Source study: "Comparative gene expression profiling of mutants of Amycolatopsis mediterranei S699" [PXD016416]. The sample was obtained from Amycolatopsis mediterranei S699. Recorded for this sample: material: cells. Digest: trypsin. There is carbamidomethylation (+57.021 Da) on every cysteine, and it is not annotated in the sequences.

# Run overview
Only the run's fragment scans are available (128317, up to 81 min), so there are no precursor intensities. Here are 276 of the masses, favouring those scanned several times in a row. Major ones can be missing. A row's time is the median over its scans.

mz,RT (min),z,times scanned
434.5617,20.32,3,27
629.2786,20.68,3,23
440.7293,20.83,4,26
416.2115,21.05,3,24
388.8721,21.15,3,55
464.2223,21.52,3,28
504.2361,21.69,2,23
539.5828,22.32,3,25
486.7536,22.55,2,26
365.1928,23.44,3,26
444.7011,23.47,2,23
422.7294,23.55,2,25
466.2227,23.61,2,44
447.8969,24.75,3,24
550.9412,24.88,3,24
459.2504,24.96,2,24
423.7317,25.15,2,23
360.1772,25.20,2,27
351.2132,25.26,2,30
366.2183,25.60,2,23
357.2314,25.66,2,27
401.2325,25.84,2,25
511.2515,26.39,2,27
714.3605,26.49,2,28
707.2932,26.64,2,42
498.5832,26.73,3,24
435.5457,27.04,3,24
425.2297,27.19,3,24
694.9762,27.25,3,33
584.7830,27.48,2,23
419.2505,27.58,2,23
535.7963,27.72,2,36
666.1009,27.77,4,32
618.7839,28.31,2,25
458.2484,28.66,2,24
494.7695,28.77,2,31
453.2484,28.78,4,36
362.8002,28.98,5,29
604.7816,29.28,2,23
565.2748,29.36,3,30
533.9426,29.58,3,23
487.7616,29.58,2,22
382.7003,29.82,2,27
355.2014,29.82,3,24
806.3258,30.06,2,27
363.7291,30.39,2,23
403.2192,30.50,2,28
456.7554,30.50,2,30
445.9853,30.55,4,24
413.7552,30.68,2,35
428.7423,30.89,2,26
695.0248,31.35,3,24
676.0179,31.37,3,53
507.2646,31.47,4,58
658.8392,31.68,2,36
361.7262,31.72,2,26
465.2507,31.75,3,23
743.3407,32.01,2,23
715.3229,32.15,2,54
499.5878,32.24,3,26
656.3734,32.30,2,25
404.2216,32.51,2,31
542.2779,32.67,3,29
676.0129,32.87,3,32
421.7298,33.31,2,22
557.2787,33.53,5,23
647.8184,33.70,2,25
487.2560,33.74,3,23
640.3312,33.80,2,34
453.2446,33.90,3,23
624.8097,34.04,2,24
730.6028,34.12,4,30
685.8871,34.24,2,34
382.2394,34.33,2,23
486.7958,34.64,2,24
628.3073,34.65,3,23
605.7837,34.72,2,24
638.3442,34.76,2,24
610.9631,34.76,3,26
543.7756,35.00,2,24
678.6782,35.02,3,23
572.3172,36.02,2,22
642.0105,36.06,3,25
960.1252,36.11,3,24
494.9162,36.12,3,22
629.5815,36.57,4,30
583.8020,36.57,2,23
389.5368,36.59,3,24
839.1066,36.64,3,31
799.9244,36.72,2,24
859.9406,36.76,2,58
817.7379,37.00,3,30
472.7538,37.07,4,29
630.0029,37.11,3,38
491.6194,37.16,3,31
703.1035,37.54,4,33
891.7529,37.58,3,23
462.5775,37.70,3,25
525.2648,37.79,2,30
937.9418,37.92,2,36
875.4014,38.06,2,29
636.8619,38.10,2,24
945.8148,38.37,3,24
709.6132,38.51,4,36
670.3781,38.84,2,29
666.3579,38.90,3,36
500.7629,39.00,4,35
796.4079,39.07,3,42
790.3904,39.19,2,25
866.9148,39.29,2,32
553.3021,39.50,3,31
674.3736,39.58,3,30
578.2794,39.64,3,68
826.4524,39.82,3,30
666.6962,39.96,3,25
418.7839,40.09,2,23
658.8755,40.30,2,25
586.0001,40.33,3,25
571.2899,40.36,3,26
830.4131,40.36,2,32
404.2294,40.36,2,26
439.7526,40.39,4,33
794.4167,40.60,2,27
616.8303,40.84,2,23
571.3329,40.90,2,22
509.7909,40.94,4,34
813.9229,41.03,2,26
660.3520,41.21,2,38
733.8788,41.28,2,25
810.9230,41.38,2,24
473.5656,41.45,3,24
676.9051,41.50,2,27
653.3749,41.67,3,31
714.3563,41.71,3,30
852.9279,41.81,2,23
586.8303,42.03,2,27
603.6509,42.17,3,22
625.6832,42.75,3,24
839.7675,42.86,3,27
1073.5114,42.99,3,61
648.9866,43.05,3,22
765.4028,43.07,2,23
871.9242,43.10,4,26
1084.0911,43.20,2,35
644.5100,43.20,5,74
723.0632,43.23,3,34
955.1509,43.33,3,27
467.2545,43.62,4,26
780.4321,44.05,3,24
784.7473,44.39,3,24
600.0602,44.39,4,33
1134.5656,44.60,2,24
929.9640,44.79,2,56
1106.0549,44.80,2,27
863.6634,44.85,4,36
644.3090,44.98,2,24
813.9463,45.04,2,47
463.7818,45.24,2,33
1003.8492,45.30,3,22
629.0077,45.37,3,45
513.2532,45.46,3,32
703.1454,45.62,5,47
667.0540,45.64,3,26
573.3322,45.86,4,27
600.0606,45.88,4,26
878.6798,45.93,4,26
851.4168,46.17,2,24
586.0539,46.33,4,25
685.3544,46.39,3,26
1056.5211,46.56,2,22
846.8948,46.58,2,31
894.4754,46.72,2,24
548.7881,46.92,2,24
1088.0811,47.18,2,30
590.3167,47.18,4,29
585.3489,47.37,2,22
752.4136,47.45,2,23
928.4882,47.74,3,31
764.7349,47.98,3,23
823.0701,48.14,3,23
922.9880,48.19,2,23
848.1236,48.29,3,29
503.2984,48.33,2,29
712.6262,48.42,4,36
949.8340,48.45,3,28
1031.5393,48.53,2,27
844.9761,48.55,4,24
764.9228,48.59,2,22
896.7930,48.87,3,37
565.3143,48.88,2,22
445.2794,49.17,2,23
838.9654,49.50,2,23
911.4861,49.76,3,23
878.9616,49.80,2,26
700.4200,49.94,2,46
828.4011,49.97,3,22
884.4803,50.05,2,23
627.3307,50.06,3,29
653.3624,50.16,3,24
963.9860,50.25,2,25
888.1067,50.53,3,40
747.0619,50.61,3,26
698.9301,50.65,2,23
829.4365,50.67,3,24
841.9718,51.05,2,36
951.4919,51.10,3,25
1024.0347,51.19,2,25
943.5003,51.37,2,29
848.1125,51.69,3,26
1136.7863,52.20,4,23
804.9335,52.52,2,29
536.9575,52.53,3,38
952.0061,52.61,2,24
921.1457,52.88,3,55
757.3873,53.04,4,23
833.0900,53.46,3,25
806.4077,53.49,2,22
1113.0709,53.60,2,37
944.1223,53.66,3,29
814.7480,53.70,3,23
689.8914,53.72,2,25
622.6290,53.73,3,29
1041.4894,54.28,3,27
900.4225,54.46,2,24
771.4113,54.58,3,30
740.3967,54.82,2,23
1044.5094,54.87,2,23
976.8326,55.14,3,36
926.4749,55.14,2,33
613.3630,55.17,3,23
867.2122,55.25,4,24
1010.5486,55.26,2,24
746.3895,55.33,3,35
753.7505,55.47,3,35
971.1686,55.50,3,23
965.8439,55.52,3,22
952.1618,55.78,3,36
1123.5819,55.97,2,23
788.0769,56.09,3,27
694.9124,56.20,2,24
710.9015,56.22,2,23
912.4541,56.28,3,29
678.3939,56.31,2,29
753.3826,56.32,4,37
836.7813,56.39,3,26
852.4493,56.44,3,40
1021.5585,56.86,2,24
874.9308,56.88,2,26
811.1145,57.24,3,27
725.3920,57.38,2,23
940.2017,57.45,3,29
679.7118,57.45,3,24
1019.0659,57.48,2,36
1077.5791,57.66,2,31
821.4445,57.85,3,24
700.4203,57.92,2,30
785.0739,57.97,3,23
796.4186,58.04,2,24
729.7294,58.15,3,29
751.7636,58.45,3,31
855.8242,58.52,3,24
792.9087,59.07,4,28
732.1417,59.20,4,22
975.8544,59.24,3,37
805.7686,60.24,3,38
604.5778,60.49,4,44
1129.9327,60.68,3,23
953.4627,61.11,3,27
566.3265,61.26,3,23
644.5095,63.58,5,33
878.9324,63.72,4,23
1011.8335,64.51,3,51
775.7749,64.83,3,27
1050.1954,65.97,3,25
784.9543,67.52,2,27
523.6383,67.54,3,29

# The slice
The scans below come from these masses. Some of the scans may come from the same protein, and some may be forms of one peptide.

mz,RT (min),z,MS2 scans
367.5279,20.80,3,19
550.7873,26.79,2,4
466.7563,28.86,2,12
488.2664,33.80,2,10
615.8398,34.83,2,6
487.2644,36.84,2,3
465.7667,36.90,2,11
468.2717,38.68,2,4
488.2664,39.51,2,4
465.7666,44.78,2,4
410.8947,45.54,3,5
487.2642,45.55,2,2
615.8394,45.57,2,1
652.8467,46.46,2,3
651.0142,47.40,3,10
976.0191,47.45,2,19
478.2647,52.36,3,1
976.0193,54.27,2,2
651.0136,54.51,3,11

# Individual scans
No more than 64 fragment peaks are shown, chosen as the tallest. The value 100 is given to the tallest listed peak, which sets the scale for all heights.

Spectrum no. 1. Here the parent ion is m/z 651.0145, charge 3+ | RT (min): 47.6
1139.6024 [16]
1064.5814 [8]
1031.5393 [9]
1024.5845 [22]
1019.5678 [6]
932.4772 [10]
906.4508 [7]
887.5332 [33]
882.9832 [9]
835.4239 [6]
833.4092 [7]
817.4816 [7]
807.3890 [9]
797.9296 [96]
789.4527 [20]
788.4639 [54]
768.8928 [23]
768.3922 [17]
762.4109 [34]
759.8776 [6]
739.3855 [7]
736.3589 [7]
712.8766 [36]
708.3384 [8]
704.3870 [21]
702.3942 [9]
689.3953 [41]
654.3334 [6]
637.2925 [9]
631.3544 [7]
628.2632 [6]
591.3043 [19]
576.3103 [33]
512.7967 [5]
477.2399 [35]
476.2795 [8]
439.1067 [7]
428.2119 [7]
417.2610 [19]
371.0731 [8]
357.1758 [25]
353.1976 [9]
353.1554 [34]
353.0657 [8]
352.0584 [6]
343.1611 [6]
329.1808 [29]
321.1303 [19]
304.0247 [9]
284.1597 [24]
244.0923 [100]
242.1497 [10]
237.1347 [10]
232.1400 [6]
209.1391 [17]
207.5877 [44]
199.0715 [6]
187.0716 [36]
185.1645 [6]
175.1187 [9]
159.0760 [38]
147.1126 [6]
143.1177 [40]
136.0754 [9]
Best candidate: DAGIAVGDIDHVVLVGGSTR
Posterior probability: 99%
Fragment annotation: 175.1187 y1, 477.2399 y5, 576.3103 y6, 689.3953 y7, 788.4639 y8, 887.5332 y9, 1024.5845 y10, 512.7967 y10++, 1139.6024 y11, 712.8766 y14++, 762.4109 y15++, 797.9296 y16++, 882.9832 y18++, 187.0716 b2, 244.0923 b3, 357.1758 b4, 428.2119 b5, 159.0760 a2, 329.1808 a4, 209.1391 int. HV-CO, 237.1347 int. HV, 242.1497 int. AGI, 343.1611 int. AVGD

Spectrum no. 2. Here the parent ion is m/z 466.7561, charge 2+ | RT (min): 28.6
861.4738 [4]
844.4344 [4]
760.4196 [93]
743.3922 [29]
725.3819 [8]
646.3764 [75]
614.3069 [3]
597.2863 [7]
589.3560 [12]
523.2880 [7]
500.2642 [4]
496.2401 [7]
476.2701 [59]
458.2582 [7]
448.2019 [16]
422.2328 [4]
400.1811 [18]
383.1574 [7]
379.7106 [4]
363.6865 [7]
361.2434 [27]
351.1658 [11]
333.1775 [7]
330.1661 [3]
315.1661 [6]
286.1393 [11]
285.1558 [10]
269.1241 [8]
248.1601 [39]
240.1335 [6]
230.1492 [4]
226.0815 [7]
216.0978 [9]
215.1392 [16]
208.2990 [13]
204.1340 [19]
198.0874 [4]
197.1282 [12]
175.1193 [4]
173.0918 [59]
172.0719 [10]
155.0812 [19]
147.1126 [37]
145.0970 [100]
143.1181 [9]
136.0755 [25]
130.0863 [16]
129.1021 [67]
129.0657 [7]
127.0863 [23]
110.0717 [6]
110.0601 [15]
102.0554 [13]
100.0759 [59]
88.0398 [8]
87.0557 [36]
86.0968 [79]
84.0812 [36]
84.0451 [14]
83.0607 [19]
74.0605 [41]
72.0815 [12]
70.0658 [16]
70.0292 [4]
Best candidate: ATNGIDLTK
Posterior probability: 99%
Fragment annotation: 147.1126 y1, 248.1601 y2, 361.2434 y3, 476.2701 y4, 589.3560 y5, 646.3764 y6, 760.4196 y7, 861.4738 y8, 173.0918 b2, 129.1021 y1-H2O, 130.0863 y1-NH3, 230.1492 y2-H2O, 458.2582 y4-H2O, 743.3922 y7-NH3, 844.4344 y8-NH3, 422.2328 y8-H2O++, 155.0812 b2-H2O, 269.1241 b3-H2O, 145.0970 a2, 172.0719 int. NG, 197.1282 int. LT-H2O, 198.0874 int. TN-H2O, 215.1392 int. LT, 216.0978 int. TN, 285.1558 int. NGI, 286.1393 int. GID, 330.1661 int. DLT, 400.1811 int. NGID, 74.0605 imm(T), 84.0812 imm(K-NH3), 86.0968 imm(L/I), 87.0557 imm(N), 88.0398 imm(D)

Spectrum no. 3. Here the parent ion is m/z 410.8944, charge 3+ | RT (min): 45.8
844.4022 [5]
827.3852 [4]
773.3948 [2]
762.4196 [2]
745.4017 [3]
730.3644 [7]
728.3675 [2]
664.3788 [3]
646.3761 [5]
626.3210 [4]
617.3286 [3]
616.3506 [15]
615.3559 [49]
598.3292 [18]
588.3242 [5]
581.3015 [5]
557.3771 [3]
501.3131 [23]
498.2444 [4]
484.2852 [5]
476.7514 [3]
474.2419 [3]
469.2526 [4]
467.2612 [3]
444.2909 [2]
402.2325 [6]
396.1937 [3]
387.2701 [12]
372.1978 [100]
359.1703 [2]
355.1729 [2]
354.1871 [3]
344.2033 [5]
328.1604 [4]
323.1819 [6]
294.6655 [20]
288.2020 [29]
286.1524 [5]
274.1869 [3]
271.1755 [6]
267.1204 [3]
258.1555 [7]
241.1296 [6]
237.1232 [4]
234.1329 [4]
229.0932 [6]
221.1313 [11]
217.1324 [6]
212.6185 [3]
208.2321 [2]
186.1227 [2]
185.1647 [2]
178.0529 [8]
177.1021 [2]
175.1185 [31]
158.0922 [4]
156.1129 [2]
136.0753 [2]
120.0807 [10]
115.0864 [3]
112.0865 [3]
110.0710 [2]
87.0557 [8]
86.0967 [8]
Best candidate: TRNPFNNVIR
Posterior probability: 99%
Fragment annotation: 175.1185 y1, 288.2020 y2, 387.2701 y3, 501.3131 y4, 615.3559 y5, 762.4196 y6, 258.1555 b2, 372.1978 b3, 469.2526 b4, 730.3644 b6, 844.4022 b7, 158.0922 y1-NH3, 271.1755 y2-NH3, 484.2852 y4-NH3, 598.3292 y5-NH3, 745.4017 y6-NH3, 241.1296 b2-NH3, 354.1871 b3-H2O, 355.1729 b3-NH3, 827.3852 b7-NH3, 344.2033 a3, 229.0932 int. NN, 328.1604 int. NNV, 359.1703 int. NPF, 86.0967 imm(L/I), 87.0557 imm(N), 112.0865 imm(R-NH3), 120.0807 imm(F)

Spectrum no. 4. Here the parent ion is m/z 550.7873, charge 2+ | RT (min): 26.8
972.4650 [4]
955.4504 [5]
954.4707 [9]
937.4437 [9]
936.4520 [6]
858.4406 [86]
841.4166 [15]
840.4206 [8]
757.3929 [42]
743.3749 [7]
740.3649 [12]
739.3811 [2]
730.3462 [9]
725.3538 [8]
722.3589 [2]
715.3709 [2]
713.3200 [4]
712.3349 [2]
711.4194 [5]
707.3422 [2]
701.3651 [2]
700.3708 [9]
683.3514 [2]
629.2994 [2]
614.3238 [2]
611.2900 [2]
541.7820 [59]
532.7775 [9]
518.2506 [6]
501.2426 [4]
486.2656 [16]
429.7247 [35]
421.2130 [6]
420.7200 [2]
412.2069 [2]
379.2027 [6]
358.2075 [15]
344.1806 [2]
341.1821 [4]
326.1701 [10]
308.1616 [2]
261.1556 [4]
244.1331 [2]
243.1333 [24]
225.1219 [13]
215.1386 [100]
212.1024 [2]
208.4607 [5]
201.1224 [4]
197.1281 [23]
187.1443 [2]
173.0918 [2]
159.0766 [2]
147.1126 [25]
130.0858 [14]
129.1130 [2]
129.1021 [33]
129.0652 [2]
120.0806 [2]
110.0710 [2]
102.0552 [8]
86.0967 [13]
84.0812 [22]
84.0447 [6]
Best candidate: ELTGGREPNK
Posterior probability: 99%
Fragment annotation: 147.1126 y1, 261.1556 y2, 358.2075 y3, 700.3708 y6, 757.3929 y7, 379.2027 y7++, 858.4406 y8, 429.7247 y8++, 486.2656 y9++, 243.1333 b2, 344.1806 b3, 614.3238 b6, 840.4206 b8, 954.4707 b9, 129.1021 y1-H2O, 130.0858 y1-NH3, 341.1821 y3-NH3, 683.3514 y6-NH3, 739.3811 y7-H2O, 740.3649 y7-NH3, 841.4166 y8-NH3, 421.2130 y8-NH3++, 225.1219 b2-H2O, 326.1701 b3-H2O, 725.3538 b7-H2O, 936.4520 b9-H2O, 937.4437 b9-NH3, 102.0552 a1, 215.1386 a2, 541.7820 p-H2O++, 159.0766 int. TG, 212.1024 int. PN, 84.0447 imm(E-H2O), 84.0812 imm(K-NH3), 86.0967 imm(L/I), 129.1130 imm(R)

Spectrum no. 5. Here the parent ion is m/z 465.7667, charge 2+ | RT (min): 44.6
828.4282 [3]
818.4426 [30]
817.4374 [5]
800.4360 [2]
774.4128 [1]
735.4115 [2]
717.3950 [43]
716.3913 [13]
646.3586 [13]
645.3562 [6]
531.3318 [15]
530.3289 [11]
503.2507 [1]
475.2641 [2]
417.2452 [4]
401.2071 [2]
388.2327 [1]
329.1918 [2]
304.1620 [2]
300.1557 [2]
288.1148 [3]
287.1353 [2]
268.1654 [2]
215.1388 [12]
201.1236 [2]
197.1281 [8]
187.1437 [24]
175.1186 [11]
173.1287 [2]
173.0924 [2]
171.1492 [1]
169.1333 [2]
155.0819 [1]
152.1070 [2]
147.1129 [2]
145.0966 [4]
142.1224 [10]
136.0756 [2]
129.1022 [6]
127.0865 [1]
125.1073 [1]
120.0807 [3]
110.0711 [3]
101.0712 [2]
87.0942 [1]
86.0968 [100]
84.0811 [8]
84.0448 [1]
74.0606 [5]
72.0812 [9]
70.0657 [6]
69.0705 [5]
Best candidate: ITADLLER
Posterior probability: 99%
Fragment annotation: 175.1186 y1, 304.1620 y2, 417.2452 y3, 530.3289 y4, 645.3562 y5, 716.3913 y6, 817.4374 y7, 215.1388 b2, 401.2071 b4, 287.1353 y2-NH3, 197.1281 b2-H2O, 268.1654 b3-H2O, 187.1437 a2, 145.0966 int. TA-CO, 155.0819 int. TA-H2O, 173.0924 int. TA, 300.1557 int. ADL, 74.0606 imm(T), 84.0448 imm(E-H2O), 86.0968 imm(L/I)

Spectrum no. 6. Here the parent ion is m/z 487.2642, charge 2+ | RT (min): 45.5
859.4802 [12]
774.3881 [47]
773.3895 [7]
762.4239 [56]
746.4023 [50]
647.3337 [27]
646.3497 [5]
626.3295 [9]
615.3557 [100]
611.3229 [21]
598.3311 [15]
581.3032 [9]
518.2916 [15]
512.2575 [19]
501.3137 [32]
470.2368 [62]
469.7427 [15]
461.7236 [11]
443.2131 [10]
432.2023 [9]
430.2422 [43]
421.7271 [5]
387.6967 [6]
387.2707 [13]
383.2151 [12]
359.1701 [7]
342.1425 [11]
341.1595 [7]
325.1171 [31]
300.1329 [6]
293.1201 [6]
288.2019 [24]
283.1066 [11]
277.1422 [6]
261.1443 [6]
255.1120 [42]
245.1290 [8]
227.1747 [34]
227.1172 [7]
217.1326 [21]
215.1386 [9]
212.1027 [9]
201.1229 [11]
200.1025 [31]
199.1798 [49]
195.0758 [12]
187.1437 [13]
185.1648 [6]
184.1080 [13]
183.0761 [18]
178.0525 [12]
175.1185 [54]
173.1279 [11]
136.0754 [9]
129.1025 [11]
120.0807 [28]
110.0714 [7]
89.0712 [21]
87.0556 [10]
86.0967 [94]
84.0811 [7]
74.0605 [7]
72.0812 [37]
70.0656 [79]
Relative to scan 3, this peptide measures about 257.15 Da lighter. Shared peaks include scan 3's y1, y2, y3, y4, y5 and y6. Moved by the same mass: scan 3's b4 to 212.1027 (b2 here).
Best candidate: NPFNNVIR
Posterior probability: 99%
Fragment annotation: 175.1185 y1, 288.2019 y2, 387.2707 y3, 501.3137 y4, 615.3557 y5, 762.4239 y6, 859.4802 y7, 430.2422 y7++, 212.1027 b2, 359.1701 b3, 598.3311 y5-NH3, 421.7271 y7-NH3++, 195.0758 b2-NH3, 341.1595 b3-H2O, 342.1425 b3-NH3, 87.0556 a1, 184.1080 a2, 217.1326 int. PF-CO, 245.1290 int. PF, 70.0656 imm(P), 72.0812 imm(V), 86.0967 imm(L/I), 120.0807 imm(F)

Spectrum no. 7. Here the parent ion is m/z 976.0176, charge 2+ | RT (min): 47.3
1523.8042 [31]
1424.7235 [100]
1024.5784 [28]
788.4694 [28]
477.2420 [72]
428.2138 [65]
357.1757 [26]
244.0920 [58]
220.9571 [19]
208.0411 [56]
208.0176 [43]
Same neutral mass as scan 1, in a different charge state and at about the same time. Shared peaks include that scan's b3, b4, b5, y5, y8 and y10.
Best candidate: DAGIAVGDIDHVVLVGGSTR
Posterior probability: 90%
Fragment annotation: 477.2420 y5, 788.4694 y8, 1024.5784 y10, 1424.7235 y14, 1523.8042 y15, 244.0920 b3, 357.1757 b4, 428.2138 b5

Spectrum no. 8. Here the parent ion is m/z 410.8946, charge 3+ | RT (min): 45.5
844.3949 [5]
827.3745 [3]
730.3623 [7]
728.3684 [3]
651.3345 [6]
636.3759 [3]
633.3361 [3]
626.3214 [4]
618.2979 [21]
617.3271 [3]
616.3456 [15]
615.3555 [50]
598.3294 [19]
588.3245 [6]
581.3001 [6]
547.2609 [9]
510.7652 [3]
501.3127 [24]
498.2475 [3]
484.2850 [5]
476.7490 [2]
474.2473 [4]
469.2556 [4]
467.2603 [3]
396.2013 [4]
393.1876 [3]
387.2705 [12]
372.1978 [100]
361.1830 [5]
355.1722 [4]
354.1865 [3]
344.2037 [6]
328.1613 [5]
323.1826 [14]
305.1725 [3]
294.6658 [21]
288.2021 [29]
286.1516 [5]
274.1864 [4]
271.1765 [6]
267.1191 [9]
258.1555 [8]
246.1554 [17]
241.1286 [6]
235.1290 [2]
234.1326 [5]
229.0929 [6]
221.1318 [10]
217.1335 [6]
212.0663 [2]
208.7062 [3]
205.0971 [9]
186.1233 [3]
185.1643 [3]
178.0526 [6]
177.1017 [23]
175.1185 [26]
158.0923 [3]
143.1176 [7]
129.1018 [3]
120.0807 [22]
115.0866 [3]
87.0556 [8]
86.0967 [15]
Same precursor as scan 3 and at about the same time. The peaks in common include scan 3's b3, b4, b6, y1, y2, y3, y4 and y5.
Best candidate: TRNPFNNVIR
Posterior probability: 99%
Fragment annotation: 175.1185 y1, 288.2021 y2, 387.2705 y3, 501.3127 y4, 615.3555 y5, 258.1555 b2, 372.1978 b3, 469.2556 b4, 235.1290 b4++, 730.3623 b6, 158.0923 y1-NH3, 271.1765 y2-NH3, 484.2850 y4-NH3, 598.3294 y5-NH3, 241.1286 b2-NH3, 354.1865 b3-H2O, 355.1722 b3-NH3, 827.3745 b7-NH3, 344.2037 a3, 229.0929 int. NN, 328.1613 int. NNV, 86.0967 imm(L/I), 87.0556 imm(N), 120.0807 imm(F)

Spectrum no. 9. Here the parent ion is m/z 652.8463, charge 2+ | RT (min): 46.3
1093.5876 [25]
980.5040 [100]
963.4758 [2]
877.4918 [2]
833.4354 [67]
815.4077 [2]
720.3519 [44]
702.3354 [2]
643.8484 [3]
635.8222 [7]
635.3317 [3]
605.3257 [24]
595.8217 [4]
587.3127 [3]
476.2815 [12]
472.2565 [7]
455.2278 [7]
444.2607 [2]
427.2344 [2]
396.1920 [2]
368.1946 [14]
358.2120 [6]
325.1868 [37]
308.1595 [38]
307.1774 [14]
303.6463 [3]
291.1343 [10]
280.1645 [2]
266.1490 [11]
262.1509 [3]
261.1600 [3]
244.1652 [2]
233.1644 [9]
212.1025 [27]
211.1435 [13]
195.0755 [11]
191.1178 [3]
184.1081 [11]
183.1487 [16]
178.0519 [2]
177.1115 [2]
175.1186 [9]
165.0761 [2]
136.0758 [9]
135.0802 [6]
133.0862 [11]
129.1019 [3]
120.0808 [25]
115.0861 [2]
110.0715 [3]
Best candidate: NPLFLDETLSR
Posterior probability: 99%
Fragment annotation: 175.1186 y1, 262.1509 y2, 476.2815 y4, 605.3257 y5, 720.3519 y6, 833.4354 y7, 980.5040 y8, 1093.5876 y9, 595.8217 y10++, 212.1025 b2, 325.1868 b3, 472.2565 b4, 358.2120 y3-NH3, 587.3127 y5-H2O, 702.3354 y6-H2O, 963.4758 y8-NH3, 195.0755 b2-NH3, 307.1774 b3-H2O, 308.1595 b3-NH3, 455.2278 b4-NH3, 184.1081 a2, 444.2607 a4, 183.1487 int. PL-CO, 211.1435 int. PL, 233.1644 int. LF-CO, 261.1600 int. LF, 120.0808 imm(F)

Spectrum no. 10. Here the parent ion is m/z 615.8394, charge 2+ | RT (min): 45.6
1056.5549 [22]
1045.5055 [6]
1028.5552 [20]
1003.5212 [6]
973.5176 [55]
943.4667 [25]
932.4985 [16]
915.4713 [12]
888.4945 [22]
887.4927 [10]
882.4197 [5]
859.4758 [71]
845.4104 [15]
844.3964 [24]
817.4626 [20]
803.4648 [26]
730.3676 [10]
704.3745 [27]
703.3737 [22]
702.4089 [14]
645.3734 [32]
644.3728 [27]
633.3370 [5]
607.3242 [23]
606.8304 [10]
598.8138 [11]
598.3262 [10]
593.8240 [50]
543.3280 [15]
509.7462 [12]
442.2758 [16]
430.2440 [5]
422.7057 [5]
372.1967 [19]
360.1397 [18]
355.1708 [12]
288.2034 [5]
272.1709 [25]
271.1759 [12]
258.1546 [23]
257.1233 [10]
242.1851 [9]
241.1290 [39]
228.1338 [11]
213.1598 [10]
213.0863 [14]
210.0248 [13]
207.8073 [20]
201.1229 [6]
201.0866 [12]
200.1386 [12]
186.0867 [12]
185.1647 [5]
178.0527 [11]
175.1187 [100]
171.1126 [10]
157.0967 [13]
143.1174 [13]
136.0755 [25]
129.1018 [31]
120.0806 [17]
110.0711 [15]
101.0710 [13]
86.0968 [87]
The same neutral mass as scan 8, in a different charge state and at about the same time. Shared peaks include that scan's b2, b3, b6, y1 and y2.
Best candidate: TRNPFNNVIR
Posterior probability: 99%
Fragment annotation: 175.1187 y1, 288.2034 y2, 859.4758 y7, 430.2440 y7++, 973.5176 y8, 258.1546 b2, 372.1967 b3, 730.3676 b6, 844.3964 b7, 422.7057 b7++, 943.4667 b8, 1056.5549 b9, 271.1759 y2-NH3, 598.3262 y5-NH3, 241.1290 b2-NH3, 355.1708 b3-NH3, 915.4713 a8, 1028.5552 a9, 606.8304 p-H2O++, 607.3242 p-NH3++, 185.1647 int. VI-CO, 213.1598 int. VI, 86.0968 imm(L/I), 120.0806 imm(F)

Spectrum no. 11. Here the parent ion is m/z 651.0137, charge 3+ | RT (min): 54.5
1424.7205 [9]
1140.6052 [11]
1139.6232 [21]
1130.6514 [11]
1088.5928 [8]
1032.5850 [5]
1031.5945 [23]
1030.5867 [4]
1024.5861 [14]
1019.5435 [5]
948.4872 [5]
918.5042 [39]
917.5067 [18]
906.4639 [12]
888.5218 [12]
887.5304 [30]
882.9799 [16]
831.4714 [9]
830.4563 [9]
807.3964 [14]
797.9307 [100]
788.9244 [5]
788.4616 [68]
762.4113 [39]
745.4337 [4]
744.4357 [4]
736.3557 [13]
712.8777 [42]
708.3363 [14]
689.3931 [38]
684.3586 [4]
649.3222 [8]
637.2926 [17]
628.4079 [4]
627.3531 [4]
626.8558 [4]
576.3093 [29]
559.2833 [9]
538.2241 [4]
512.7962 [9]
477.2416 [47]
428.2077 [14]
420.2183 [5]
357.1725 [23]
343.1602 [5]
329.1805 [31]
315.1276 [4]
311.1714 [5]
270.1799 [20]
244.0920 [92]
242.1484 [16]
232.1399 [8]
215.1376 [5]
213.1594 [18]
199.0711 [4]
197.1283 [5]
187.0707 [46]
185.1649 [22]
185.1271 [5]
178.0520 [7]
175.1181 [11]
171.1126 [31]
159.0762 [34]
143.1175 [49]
The same neutral mass as scan 7, in a different charge state, but 7 min later. Recurring here: that scan's b3, b4, b5, y5, y8 and y10.
Best candidate: DAGIAVGDIDHVVLVGGSTR
Posterior probability: 99%
Fragment annotation: 175.1181 y1, 420.2183 y4, 477.2416 y5, 576.3093 y6, 689.3931 y7, 788.4616 y8, 887.5304 y9, 1024.5861 y10, 512.7962 y10++, 1139.6232 y11, 626.8558 y12++, 684.3586 y13++, 712.8777 y14++, 762.4113 y15++, 797.9307 y16++, 882.9799 y18++, 918.5042 y19++, 187.0707 b2, 244.0920 b3, 357.1725 b4, 428.2077 b5, 559.2833 y6-NH3, 788.9244 y16-H2O++, 159.0762 a2, 329.1805 a4, 143.1175 int. GI-CO, 171.1126 int. GI, 185.1271 int. IA, 185.1649 int. VL-CO, 213.1594 int. VL, 242.1484 int. AGI, 270.1799 int. LVG, 343.1602 int. AVGD, 627.3531 y12++ isotope

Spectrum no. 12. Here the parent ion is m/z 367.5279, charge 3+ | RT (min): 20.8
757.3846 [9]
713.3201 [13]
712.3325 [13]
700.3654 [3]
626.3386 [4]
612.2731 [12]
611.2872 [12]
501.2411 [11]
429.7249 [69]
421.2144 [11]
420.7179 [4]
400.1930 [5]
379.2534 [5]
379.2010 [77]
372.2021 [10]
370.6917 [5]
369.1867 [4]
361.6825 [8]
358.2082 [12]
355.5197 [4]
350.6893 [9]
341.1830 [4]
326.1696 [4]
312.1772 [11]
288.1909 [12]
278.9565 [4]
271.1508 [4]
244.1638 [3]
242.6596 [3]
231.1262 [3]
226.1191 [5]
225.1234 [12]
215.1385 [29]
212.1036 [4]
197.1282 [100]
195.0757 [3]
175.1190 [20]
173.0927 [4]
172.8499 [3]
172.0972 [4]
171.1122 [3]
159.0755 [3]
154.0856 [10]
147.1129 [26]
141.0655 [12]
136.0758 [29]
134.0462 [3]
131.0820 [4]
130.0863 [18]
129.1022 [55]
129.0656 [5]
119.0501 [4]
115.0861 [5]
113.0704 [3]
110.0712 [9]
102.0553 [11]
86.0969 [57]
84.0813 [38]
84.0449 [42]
The same neutral mass as scan 4, at another charge, but 6 min earlier. Shared peaks include scan 4's y1, y3, y6, y7, y7++ and y8++.
Best candidate: ELTGGREPNK
Posterior probability: 99%
Fragment annotation: 147.1129 y1, 131.0820 y2++, 358.2082 y3, 700.3654 y6, 350.6893 y6++, 757.3846 y7, 379.2010 y7++, 429.7249 y8++, 420.7179 b8++, 129.1022 y1-H2O, 130.0863 y1-NH3, 341.1830 y3-NH3, 370.6917 y7-NH3++, 421.2144 y8-NH3++, 225.1234 b2-H2O, 326.1696 b3-H2O, 102.0553 a1, 215.1385 a2, 141.0655 int. TG-H2O, 159.0755 int. TG, 212.1036 int. PN, 271.1508 int. GGR, 400.1930 int. GGRE, 84.0449 imm(E-H2O), 84.0813 imm(K-NH3), 86.0969 imm(L/I)

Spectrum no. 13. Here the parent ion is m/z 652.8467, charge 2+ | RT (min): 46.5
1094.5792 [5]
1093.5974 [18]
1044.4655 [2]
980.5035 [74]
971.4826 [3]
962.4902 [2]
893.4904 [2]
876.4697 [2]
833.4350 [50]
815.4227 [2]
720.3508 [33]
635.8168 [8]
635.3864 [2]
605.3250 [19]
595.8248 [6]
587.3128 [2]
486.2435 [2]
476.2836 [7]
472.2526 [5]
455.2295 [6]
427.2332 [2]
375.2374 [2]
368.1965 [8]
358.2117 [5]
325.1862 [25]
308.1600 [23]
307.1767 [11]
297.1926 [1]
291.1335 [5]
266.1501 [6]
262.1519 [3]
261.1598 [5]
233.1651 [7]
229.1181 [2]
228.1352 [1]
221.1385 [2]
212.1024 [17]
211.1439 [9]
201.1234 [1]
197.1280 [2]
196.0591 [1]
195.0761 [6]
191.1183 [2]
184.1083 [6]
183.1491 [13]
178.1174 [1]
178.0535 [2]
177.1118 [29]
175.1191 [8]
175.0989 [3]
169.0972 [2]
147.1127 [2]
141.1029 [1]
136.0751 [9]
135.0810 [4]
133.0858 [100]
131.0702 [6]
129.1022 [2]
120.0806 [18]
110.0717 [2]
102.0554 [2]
Same precursor as scan 9 and at about the same time. The peaks in common include scan 9's y2, y4, y5, y6, y7, y8, y9 and y10++.
Best candidate: NPLFLDETLSR
Posterior probability: 99%
Fragment annotation: 175.1191 y1, 262.1519 y2, 375.2374 y3, 476.2836 y4, 605.3250 y5, 720.3508 y6, 833.4350 y7, 980.5035 y8, 1093.5974 y9, 595.8248 y10++, 212.1024 b2, 325.1862 b3, 472.2526 b4, 358.2117 y3-NH3, 587.3128 y5-H2O, 815.4227 y7-H2O, 962.4902 y8-H2O, 195.0761 b2-NH3, 307.1767 b3-H2O, 308.1600 b3-NH3, 455.2295 b4-NH3, 184.1083 a2, 297.1926 a3, 183.1491 int. PL-CO, 201.1234 int. LS, 211.1439 int. PL, 229.1181 int. LD, 233.1651 int. LF-CO, 261.1598 int. LF, 102.0554 imm(E), 120.0806 imm(F)

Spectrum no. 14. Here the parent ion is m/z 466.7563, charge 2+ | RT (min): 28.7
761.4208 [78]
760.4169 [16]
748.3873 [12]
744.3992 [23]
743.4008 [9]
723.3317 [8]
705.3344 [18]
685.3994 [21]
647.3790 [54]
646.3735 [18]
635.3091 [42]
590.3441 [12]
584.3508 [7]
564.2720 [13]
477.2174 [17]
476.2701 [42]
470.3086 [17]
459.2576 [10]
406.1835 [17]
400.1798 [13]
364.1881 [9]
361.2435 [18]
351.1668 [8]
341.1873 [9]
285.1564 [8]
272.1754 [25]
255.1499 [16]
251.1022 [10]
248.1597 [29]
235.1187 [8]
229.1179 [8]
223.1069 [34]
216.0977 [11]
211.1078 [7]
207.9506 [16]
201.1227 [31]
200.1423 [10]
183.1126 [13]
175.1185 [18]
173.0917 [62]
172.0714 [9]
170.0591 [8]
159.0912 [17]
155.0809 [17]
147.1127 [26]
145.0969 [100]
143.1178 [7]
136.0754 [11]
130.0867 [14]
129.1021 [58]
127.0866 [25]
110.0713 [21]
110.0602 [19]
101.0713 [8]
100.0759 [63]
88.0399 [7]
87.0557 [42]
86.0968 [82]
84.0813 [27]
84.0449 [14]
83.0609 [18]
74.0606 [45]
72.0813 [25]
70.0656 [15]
The same precursor as scan 2 and at about the same time. Shared peaks include that scan's b2, y1, y2, y3, y4, y6 and y7.
Best candidate: ATNGIDLTK
Posterior probability: 99%
Fragment annotation: 147.1127 y1, 248.1597 y2, 361.2435 y3, 476.2701 y4, 646.3735 y6, 760.4169 y7, 173.0917 b2, 129.1021 y1-H2O, 130.0867 y1-NH3, 155.0809 b2-H2O, 145.0969 a2, 285.1564 int. NGI, 400.1798 int. NGID, 74.0606 imm(T), 84.0813 imm(K-NH3), 86.0968 imm(L/I), 87.0557 imm(N), 88.0399 imm(D)

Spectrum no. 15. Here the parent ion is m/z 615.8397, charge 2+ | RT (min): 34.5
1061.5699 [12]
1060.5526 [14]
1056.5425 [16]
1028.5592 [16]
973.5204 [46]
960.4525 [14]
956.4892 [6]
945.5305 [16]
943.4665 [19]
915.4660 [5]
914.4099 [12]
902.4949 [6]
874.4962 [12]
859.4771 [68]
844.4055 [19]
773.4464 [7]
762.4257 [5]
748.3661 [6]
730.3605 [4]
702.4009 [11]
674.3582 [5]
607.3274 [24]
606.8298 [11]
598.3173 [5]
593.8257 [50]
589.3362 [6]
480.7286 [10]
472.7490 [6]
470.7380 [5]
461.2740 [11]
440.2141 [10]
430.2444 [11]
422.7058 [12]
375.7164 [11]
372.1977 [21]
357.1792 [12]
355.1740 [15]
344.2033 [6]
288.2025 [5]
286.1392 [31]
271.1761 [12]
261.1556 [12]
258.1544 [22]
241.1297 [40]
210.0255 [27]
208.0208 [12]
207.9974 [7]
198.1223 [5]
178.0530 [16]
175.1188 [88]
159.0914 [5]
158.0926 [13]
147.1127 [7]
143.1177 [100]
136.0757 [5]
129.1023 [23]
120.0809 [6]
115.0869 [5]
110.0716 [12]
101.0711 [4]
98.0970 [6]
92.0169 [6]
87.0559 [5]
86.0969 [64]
Same precursor as scan 10, but 11 min earlier. Shared peaks include scan 10's b7, b7++, b8, y1, y2, y7, y7++ and y8.
Best candidate: TRNPFNNVIR
Posterior probability: 99%
Fragment annotation: 175.1188 y1, 288.2025 y2, 762.4257 y6, 859.4771 y7, 430.2444 y7++, 973.5204 y8, 258.1544 b2, 372.1977 b3, 730.3605 b6, 844.4055 b7, 422.7058 b7++, 943.4665 b8, 158.0926 y1-NH3, 271.1761 y2-NH3, 956.4892 y8-NH3, 241.1297 b2-NH3, 355.1740 b3-NH3, 344.2033 a3, 606.8298 p-H2O++, 607.3274 p-NH3++, 86.0969 imm(L/I), 87.0559 imm(N), 120.0809 imm(F)

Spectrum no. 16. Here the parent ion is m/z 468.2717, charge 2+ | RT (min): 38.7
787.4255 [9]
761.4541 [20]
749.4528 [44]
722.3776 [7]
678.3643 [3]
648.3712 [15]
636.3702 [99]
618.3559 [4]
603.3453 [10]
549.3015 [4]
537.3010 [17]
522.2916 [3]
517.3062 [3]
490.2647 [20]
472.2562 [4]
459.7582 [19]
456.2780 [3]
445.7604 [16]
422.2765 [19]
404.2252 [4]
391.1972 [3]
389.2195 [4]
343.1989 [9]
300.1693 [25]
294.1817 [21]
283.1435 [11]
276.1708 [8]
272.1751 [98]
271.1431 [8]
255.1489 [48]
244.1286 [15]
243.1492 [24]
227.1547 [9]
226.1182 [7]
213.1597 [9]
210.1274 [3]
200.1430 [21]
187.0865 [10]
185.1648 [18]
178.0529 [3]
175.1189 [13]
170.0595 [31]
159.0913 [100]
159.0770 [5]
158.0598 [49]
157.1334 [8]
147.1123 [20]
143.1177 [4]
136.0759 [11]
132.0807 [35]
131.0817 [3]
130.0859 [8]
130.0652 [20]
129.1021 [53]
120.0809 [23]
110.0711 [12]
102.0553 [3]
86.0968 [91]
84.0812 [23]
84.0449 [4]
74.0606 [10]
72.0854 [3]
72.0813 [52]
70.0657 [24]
Best candidate: WLVDKFK
Posterior probability: 99%
Fragment annotation: 147.1123 y1, 294.1817 y2, 422.2765 y3, 537.3010 y4, 636.3702 y5, 749.4528 y6, 300.1693 b2, 129.1021 y1-H2O, 130.0859 y1-NH3, 276.1708 y2-H2O, 618.3559 y5-H2O, 272.1751 a2, 459.7582 p-NH3++, 185.1648 int. LV-CO, 213.1597 int. LV, 244.1286 int. DK, 343.1989 int. VDK, 391.1972 int. DKF, 456.2780 int. LVDK, 490.2647 int. VDKF, 72.0813 imm(V), 84.0812 imm(K-NH3), 86.0968 imm(L/I), 120.0809 imm(F), 159.0913 imm(W)

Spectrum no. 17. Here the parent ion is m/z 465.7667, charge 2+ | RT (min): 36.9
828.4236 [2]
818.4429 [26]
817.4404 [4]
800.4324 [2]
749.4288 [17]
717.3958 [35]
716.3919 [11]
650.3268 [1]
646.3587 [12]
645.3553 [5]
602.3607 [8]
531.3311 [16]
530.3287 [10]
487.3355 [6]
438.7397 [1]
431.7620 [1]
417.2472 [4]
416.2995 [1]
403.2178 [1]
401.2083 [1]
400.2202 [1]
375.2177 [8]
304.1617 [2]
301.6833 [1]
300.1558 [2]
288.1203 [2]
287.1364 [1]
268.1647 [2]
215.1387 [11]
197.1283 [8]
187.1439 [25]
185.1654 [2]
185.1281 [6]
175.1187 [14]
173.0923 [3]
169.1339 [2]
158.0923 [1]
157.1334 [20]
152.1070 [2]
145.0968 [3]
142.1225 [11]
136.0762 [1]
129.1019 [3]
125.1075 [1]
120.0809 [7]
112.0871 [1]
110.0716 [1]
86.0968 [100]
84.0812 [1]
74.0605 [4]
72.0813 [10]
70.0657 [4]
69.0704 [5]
Same precursor as scan 5, but 8 min earlier. Shared peaks include scan 5's b2, y1, y2, y3, y4, y5, y6 and y7.
Best candidate: ITADLLER
Posterior probability: 99%
Fragment annotation: 175.1187 y1, 304.1617 y2, 417.2472 y3, 530.3287 y4, 645.3553 y5, 716.3919 y6, 817.4404 y7, 215.1387 b2, 158.0923 y1-NH3, 287.1364 y2-NH3, 400.2202 y3-NH3, 197.1283 b2-H2O, 268.1647 b3-H2O, 187.1439 a2, 145.0968 int. TA-CO, 173.0923 int. TA, 288.1203 int. TAD, 300.1558 int. ADL, 74.0605 imm(T), 86.0968 imm(L/I), 112.0871 imm(R-NH3)

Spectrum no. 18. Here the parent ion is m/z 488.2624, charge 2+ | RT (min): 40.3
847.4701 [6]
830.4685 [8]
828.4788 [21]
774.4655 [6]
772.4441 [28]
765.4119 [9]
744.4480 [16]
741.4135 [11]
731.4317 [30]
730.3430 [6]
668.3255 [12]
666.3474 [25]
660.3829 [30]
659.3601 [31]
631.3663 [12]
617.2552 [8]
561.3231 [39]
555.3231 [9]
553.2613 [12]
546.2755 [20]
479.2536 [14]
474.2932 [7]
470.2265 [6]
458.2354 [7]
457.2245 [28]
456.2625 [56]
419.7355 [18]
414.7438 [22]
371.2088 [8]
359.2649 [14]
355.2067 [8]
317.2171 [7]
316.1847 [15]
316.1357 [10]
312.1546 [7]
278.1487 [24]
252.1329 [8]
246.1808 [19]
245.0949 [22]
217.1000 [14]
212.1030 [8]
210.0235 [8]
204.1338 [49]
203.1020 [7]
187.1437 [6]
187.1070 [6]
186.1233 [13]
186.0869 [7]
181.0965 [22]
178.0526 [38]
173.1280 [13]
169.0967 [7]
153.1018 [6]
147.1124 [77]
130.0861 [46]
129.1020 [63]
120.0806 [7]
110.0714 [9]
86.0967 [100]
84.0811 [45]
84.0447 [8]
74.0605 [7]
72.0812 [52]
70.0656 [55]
Best candidate: M[Oxidation]PAVSDLVK
Posterior probability: 99%
Fragment annotation: 147.1124 y1, 246.1808 y2, 359.2649 y3, 474.2932 y4, 561.3231 y5, 731.4317 y7, 828.4788 y8, 414.7438 y8++, 245.0949 b2, 316.1357 b3, 617.2552 b6, 730.3430 b7, 129.1020 y1-H2O, 130.0861 y1-NH3, 181.0965 b2-CH4SO, 252.1329 b3-CH4SO, 553.2613 b6-CH4SO, 666.3474 b7-CH4SO, 765.4119 b8-CH4SO, 217.1000 a2, 456.2625 p-CH4SO++, 479.2536 p-H2O++, 169.0967 int. PA, 187.1070 int. VS, 470.2265 int. PAVSD, 70.0656 imm(P), 72.0812 imm(V), 84.0811 imm(K-NH3), 86.0967 imm(L/I)

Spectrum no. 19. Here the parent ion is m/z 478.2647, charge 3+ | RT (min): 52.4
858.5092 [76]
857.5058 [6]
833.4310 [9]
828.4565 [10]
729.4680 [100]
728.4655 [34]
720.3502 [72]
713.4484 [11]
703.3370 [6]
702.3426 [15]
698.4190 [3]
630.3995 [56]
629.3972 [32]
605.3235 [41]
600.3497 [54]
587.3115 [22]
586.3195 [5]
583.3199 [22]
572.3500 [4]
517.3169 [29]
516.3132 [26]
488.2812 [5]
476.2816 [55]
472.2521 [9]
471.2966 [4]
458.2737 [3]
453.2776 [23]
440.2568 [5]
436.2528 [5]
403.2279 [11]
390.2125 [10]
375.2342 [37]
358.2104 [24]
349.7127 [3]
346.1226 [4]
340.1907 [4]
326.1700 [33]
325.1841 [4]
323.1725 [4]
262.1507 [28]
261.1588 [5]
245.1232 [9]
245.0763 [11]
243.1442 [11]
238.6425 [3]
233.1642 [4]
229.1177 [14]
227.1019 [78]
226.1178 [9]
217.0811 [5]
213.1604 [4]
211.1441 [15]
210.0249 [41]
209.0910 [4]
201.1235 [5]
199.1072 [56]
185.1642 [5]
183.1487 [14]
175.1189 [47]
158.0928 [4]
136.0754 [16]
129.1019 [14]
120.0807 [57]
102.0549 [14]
Against scan 13, this peptide measures about 128.09 Da heavier. The peaks in common include that scan's y1, y2, y3, y4, y5, y6 and y7. Shifted by that mass: that scan's b3 to 453.2776 (b4 here), b4 to 600.3497 (b5 here).
Best candidate: KNPLFLDETLSR
Posterior probability: 99%
Fragment annotation: 175.1189 y1, 262.1507 y2, 375.2342 y3, 476.2816 y4, 238.6425 y4++, 605.3235 y5, 720.3502 y6, 833.4310 y7, 243.1442 b2, 453.2776 b4, 600.3497 b5, 828.4565 b7, 586.3195 b10++, 158.0928 y1-NH3, 245.1232 y2-NH3, 358.2104 y3-NH3, 458.2737 y4-H2O, 587.3115 y5-H2O, 702.3426 y6-H2O, 226.1178 b2-NH3, 323.1725 b3-NH3, 436.2528 b4-NH3, 583.3199 b5-NH3, 572.3500 a5, 183.1487 int. PL-CO, 201.1235 int. LS, 211.1441 int. PL, 217.0811 int. DE-CO, 229.1177 int. LD, 233.1642 int. LF-CO, 245.0763 int. DE, 261.1588 int. LF, 325.1841 int. NPL, 346.1226 int. DET, 471.2966 int. PLFL, 472.2521 int. NPLF, 102.0549 imm(E), 120.0807 imm(F)

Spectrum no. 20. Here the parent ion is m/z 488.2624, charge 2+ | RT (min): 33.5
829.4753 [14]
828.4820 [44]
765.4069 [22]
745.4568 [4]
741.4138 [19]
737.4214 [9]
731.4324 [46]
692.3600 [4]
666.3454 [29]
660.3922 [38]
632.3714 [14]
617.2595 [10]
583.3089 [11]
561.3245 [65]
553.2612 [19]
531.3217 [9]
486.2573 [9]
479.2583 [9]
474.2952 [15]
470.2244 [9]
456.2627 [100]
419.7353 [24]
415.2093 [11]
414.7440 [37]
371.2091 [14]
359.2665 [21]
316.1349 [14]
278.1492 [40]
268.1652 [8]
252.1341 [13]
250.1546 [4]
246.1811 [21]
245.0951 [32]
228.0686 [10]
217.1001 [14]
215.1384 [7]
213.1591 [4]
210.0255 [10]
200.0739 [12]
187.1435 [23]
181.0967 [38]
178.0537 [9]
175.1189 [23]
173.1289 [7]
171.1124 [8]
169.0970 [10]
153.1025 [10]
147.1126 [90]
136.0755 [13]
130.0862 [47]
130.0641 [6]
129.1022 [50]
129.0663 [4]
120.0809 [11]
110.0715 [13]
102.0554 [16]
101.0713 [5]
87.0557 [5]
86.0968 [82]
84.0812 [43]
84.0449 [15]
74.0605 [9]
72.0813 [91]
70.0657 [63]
The same precursor as scan 18, but 7 min earlier. The peaks in common include scan 18's y1, y2, y3, y4, y5, y7, y8 and y8++.
Best candidate: M[Oxidation]PAVSDLVK
Posterior probability: 99%
Fragment annotation: 147.1126 y1, 246.1811 y2, 359.2665 y3, 474.2952 y4, 561.3245 y5, 660.3922 y6, 731.4324 y7, 828.4820 y8, 414.7440 y8++, 245.0951 b2, 316.1349 b3, 617.2595 b6, 129.1022 y1-H2O, 130.0862 y1-NH3, 181.0967 b2-CH4SO, 252.1341 b3-CH4SO, 553.2612 b6-CH4SO, 666.3454 b7-CH4SO, 217.1001 a2, 456.2627 p-CH4SO++, 479.2583 p-H2O++, 169.0970 int. PA, 171.1124 int. AV, 213.1591 int. LV, 268.1652 int. PAV, 470.2244 int. PAVSD, 583.3089 int. PAVSDL, 70.0657 imm(P), 72.0813 imm(V), 84.0812 imm(K-NH3), 86.0968 imm(L/I)

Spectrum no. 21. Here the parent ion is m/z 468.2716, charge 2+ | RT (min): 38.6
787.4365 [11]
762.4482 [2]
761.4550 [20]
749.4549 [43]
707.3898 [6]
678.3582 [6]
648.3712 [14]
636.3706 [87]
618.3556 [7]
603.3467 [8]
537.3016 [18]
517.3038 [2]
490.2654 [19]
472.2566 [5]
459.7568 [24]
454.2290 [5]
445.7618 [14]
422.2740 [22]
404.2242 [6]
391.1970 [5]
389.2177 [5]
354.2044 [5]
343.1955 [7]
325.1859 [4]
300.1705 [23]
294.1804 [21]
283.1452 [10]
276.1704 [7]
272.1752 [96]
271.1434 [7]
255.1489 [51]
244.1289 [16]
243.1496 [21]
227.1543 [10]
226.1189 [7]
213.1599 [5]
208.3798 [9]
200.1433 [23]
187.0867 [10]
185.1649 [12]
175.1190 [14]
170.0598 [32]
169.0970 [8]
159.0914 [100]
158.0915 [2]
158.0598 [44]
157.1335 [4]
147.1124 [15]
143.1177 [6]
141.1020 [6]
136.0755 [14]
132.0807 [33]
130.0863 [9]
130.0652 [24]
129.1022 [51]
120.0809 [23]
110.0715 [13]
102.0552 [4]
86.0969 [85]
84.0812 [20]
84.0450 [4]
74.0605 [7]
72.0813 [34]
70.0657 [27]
The same precursor as scan 16 and at about the same time. The peaks in common include scan 16's b2, y1, y2, y3, y4, y5 and y6.
Best candidate: WLVDKFK
Posterior probability: 99%
Fragment annotation: 147.1124 y1, 294.1804 y2, 422.2740 y3, 537.3016 y4, 636.3706 y5, 749.4549 y6, 300.1705 b2, 129.1022 y1-H2O, 130.0863 y1-NH3, 276.1704 y2-H2O, 618.3556 y5-H2O, 272.1752 a2, 459.7568 p-NH3++, 185.1649 int. LV-CO, 213.1599 int. LV, 244.1289 int. DK, 343.1955 int. VDK, 391.1970 int. DKF, 490.2654 int. VDKF, 72.0813 imm(V), 84.0812 imm(K-NH3), 86.0969 imm(L/I), 120.0809 imm(F), 159.0914 imm(W)

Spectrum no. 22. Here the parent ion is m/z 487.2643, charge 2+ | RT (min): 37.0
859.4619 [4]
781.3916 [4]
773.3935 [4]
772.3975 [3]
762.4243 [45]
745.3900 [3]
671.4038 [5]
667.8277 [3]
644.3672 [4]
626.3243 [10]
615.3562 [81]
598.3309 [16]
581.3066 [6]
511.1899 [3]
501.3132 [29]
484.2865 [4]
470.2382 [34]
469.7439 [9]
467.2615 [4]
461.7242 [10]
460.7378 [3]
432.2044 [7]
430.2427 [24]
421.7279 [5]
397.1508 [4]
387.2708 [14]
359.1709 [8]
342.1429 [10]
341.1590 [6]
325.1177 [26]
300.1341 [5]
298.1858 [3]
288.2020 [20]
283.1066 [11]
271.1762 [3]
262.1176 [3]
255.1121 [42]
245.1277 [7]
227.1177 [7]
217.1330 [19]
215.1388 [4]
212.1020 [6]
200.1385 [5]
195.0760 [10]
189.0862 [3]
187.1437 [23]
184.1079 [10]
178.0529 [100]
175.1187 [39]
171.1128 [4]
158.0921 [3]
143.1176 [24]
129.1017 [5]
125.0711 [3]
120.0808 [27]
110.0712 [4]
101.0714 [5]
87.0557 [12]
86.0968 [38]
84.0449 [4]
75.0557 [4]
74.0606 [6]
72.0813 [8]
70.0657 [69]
The same precursor as scan 6, but 9 min earlier. Shared peaks include that scan's b3, y1, y2, y3, y4, y5, y6 and y7++.
Best candidate: NPFNNVIR
Posterior probability: 99%
Fragment annotation: 175.1187 y1, 288.2020 y2, 387.2708 y3, 501.3132 y4, 615.3562 y5, 762.4243 y6, 430.2427 y7++, 212.1020 b2, 359.1709 b3, 158.0921 y1-NH3, 271.1762 y2-NH3, 484.2865 y4-NH3, 598.3309 y5-NH3, 421.7279 y7-NH3++, 195.0760 b2-NH3, 341.1590 b3-H2O, 342.1429 b3-NH3, 781.3916 b7-H2O, 87.0557 a1, 184.1079 a2, 217.1330 int. PF-CO, 245.1277 int. PF, 262.1176 int. FN, 70.0657 imm(P), 72.0813 imm(V), 86.0968 imm(L/I), 120.0808 imm(F)

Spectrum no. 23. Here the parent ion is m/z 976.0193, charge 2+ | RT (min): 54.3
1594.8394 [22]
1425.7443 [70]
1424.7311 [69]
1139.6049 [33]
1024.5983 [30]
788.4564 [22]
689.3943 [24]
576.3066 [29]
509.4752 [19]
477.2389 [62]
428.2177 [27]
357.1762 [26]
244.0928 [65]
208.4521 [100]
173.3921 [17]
The same neutral mass as scan 1, in a different charge state, but 7 min later. Shared peaks include that scan's b4, b5, y5, y6, y7, y8, y10 and y11.
Best candidate: DAGIAVGDIDHVVLVGGSTR
Posterior probability: 99%
Fragment annotation: 477.2389 y5, 576.3066 y6, 689.3943 y7, 788.4564 y8, 1024.5983 y10, 1139.6049 y11, 1424.7311 y14, 1594.8394 y16, 244.0928 b3, 357.1762 b4, 428.2177 b5, 1425.7443 y14 isotope

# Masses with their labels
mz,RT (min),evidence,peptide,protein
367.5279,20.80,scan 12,ELTGGREPNK,dnaK
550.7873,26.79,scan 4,ELTGGREPNK,dnaK
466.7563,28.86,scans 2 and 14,ATNGIDLTK,dnaK
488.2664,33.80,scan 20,M[Oxidation]PAVSDLVK,dnaK
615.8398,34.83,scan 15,TRNPFNNVIR,dnaK
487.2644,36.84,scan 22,NPFNNVIR,dnaK
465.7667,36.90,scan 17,ITADLLER,dnaK
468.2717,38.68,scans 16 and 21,WLVDKFK,dnaK
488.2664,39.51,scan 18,M[Oxidation]PAVSDLVK,dnaK
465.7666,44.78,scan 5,ITADLLER,dnaK
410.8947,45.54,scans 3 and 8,TRNPFNNVIR,dnaK
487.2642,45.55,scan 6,NPFNNVIR,dnaK
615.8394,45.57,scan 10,TRNPFNNVIR,dnaK
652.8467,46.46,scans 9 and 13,NPLFLDETLSR,dnaK
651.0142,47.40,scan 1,DAGIAVGDIDHVVLVGGSTR,dnaK
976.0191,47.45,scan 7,DAGIAVGDIDHVVLVGGSTR,dnaK
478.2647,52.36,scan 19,KNPLFLDETLSR,dnaK
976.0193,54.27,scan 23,DAGIAVGDIDHVVLVGGSTR,dnaK
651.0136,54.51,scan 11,DAGIAVGDIDHVVLVGGSTR,dnaK

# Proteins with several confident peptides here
- Scans 1, 2, 3, 4, 5, 6, 7, 8, 9, 10, 11, 12, 13, 14, 15, 16, 17, 18, 19, 20, 21, 22 and 23: 10 peptides of Chaperone protein DnaK (dnaK, A0A9R0P7W7). These scans cover residues 211-226, 264-275 and 281-337 of its 624 residues.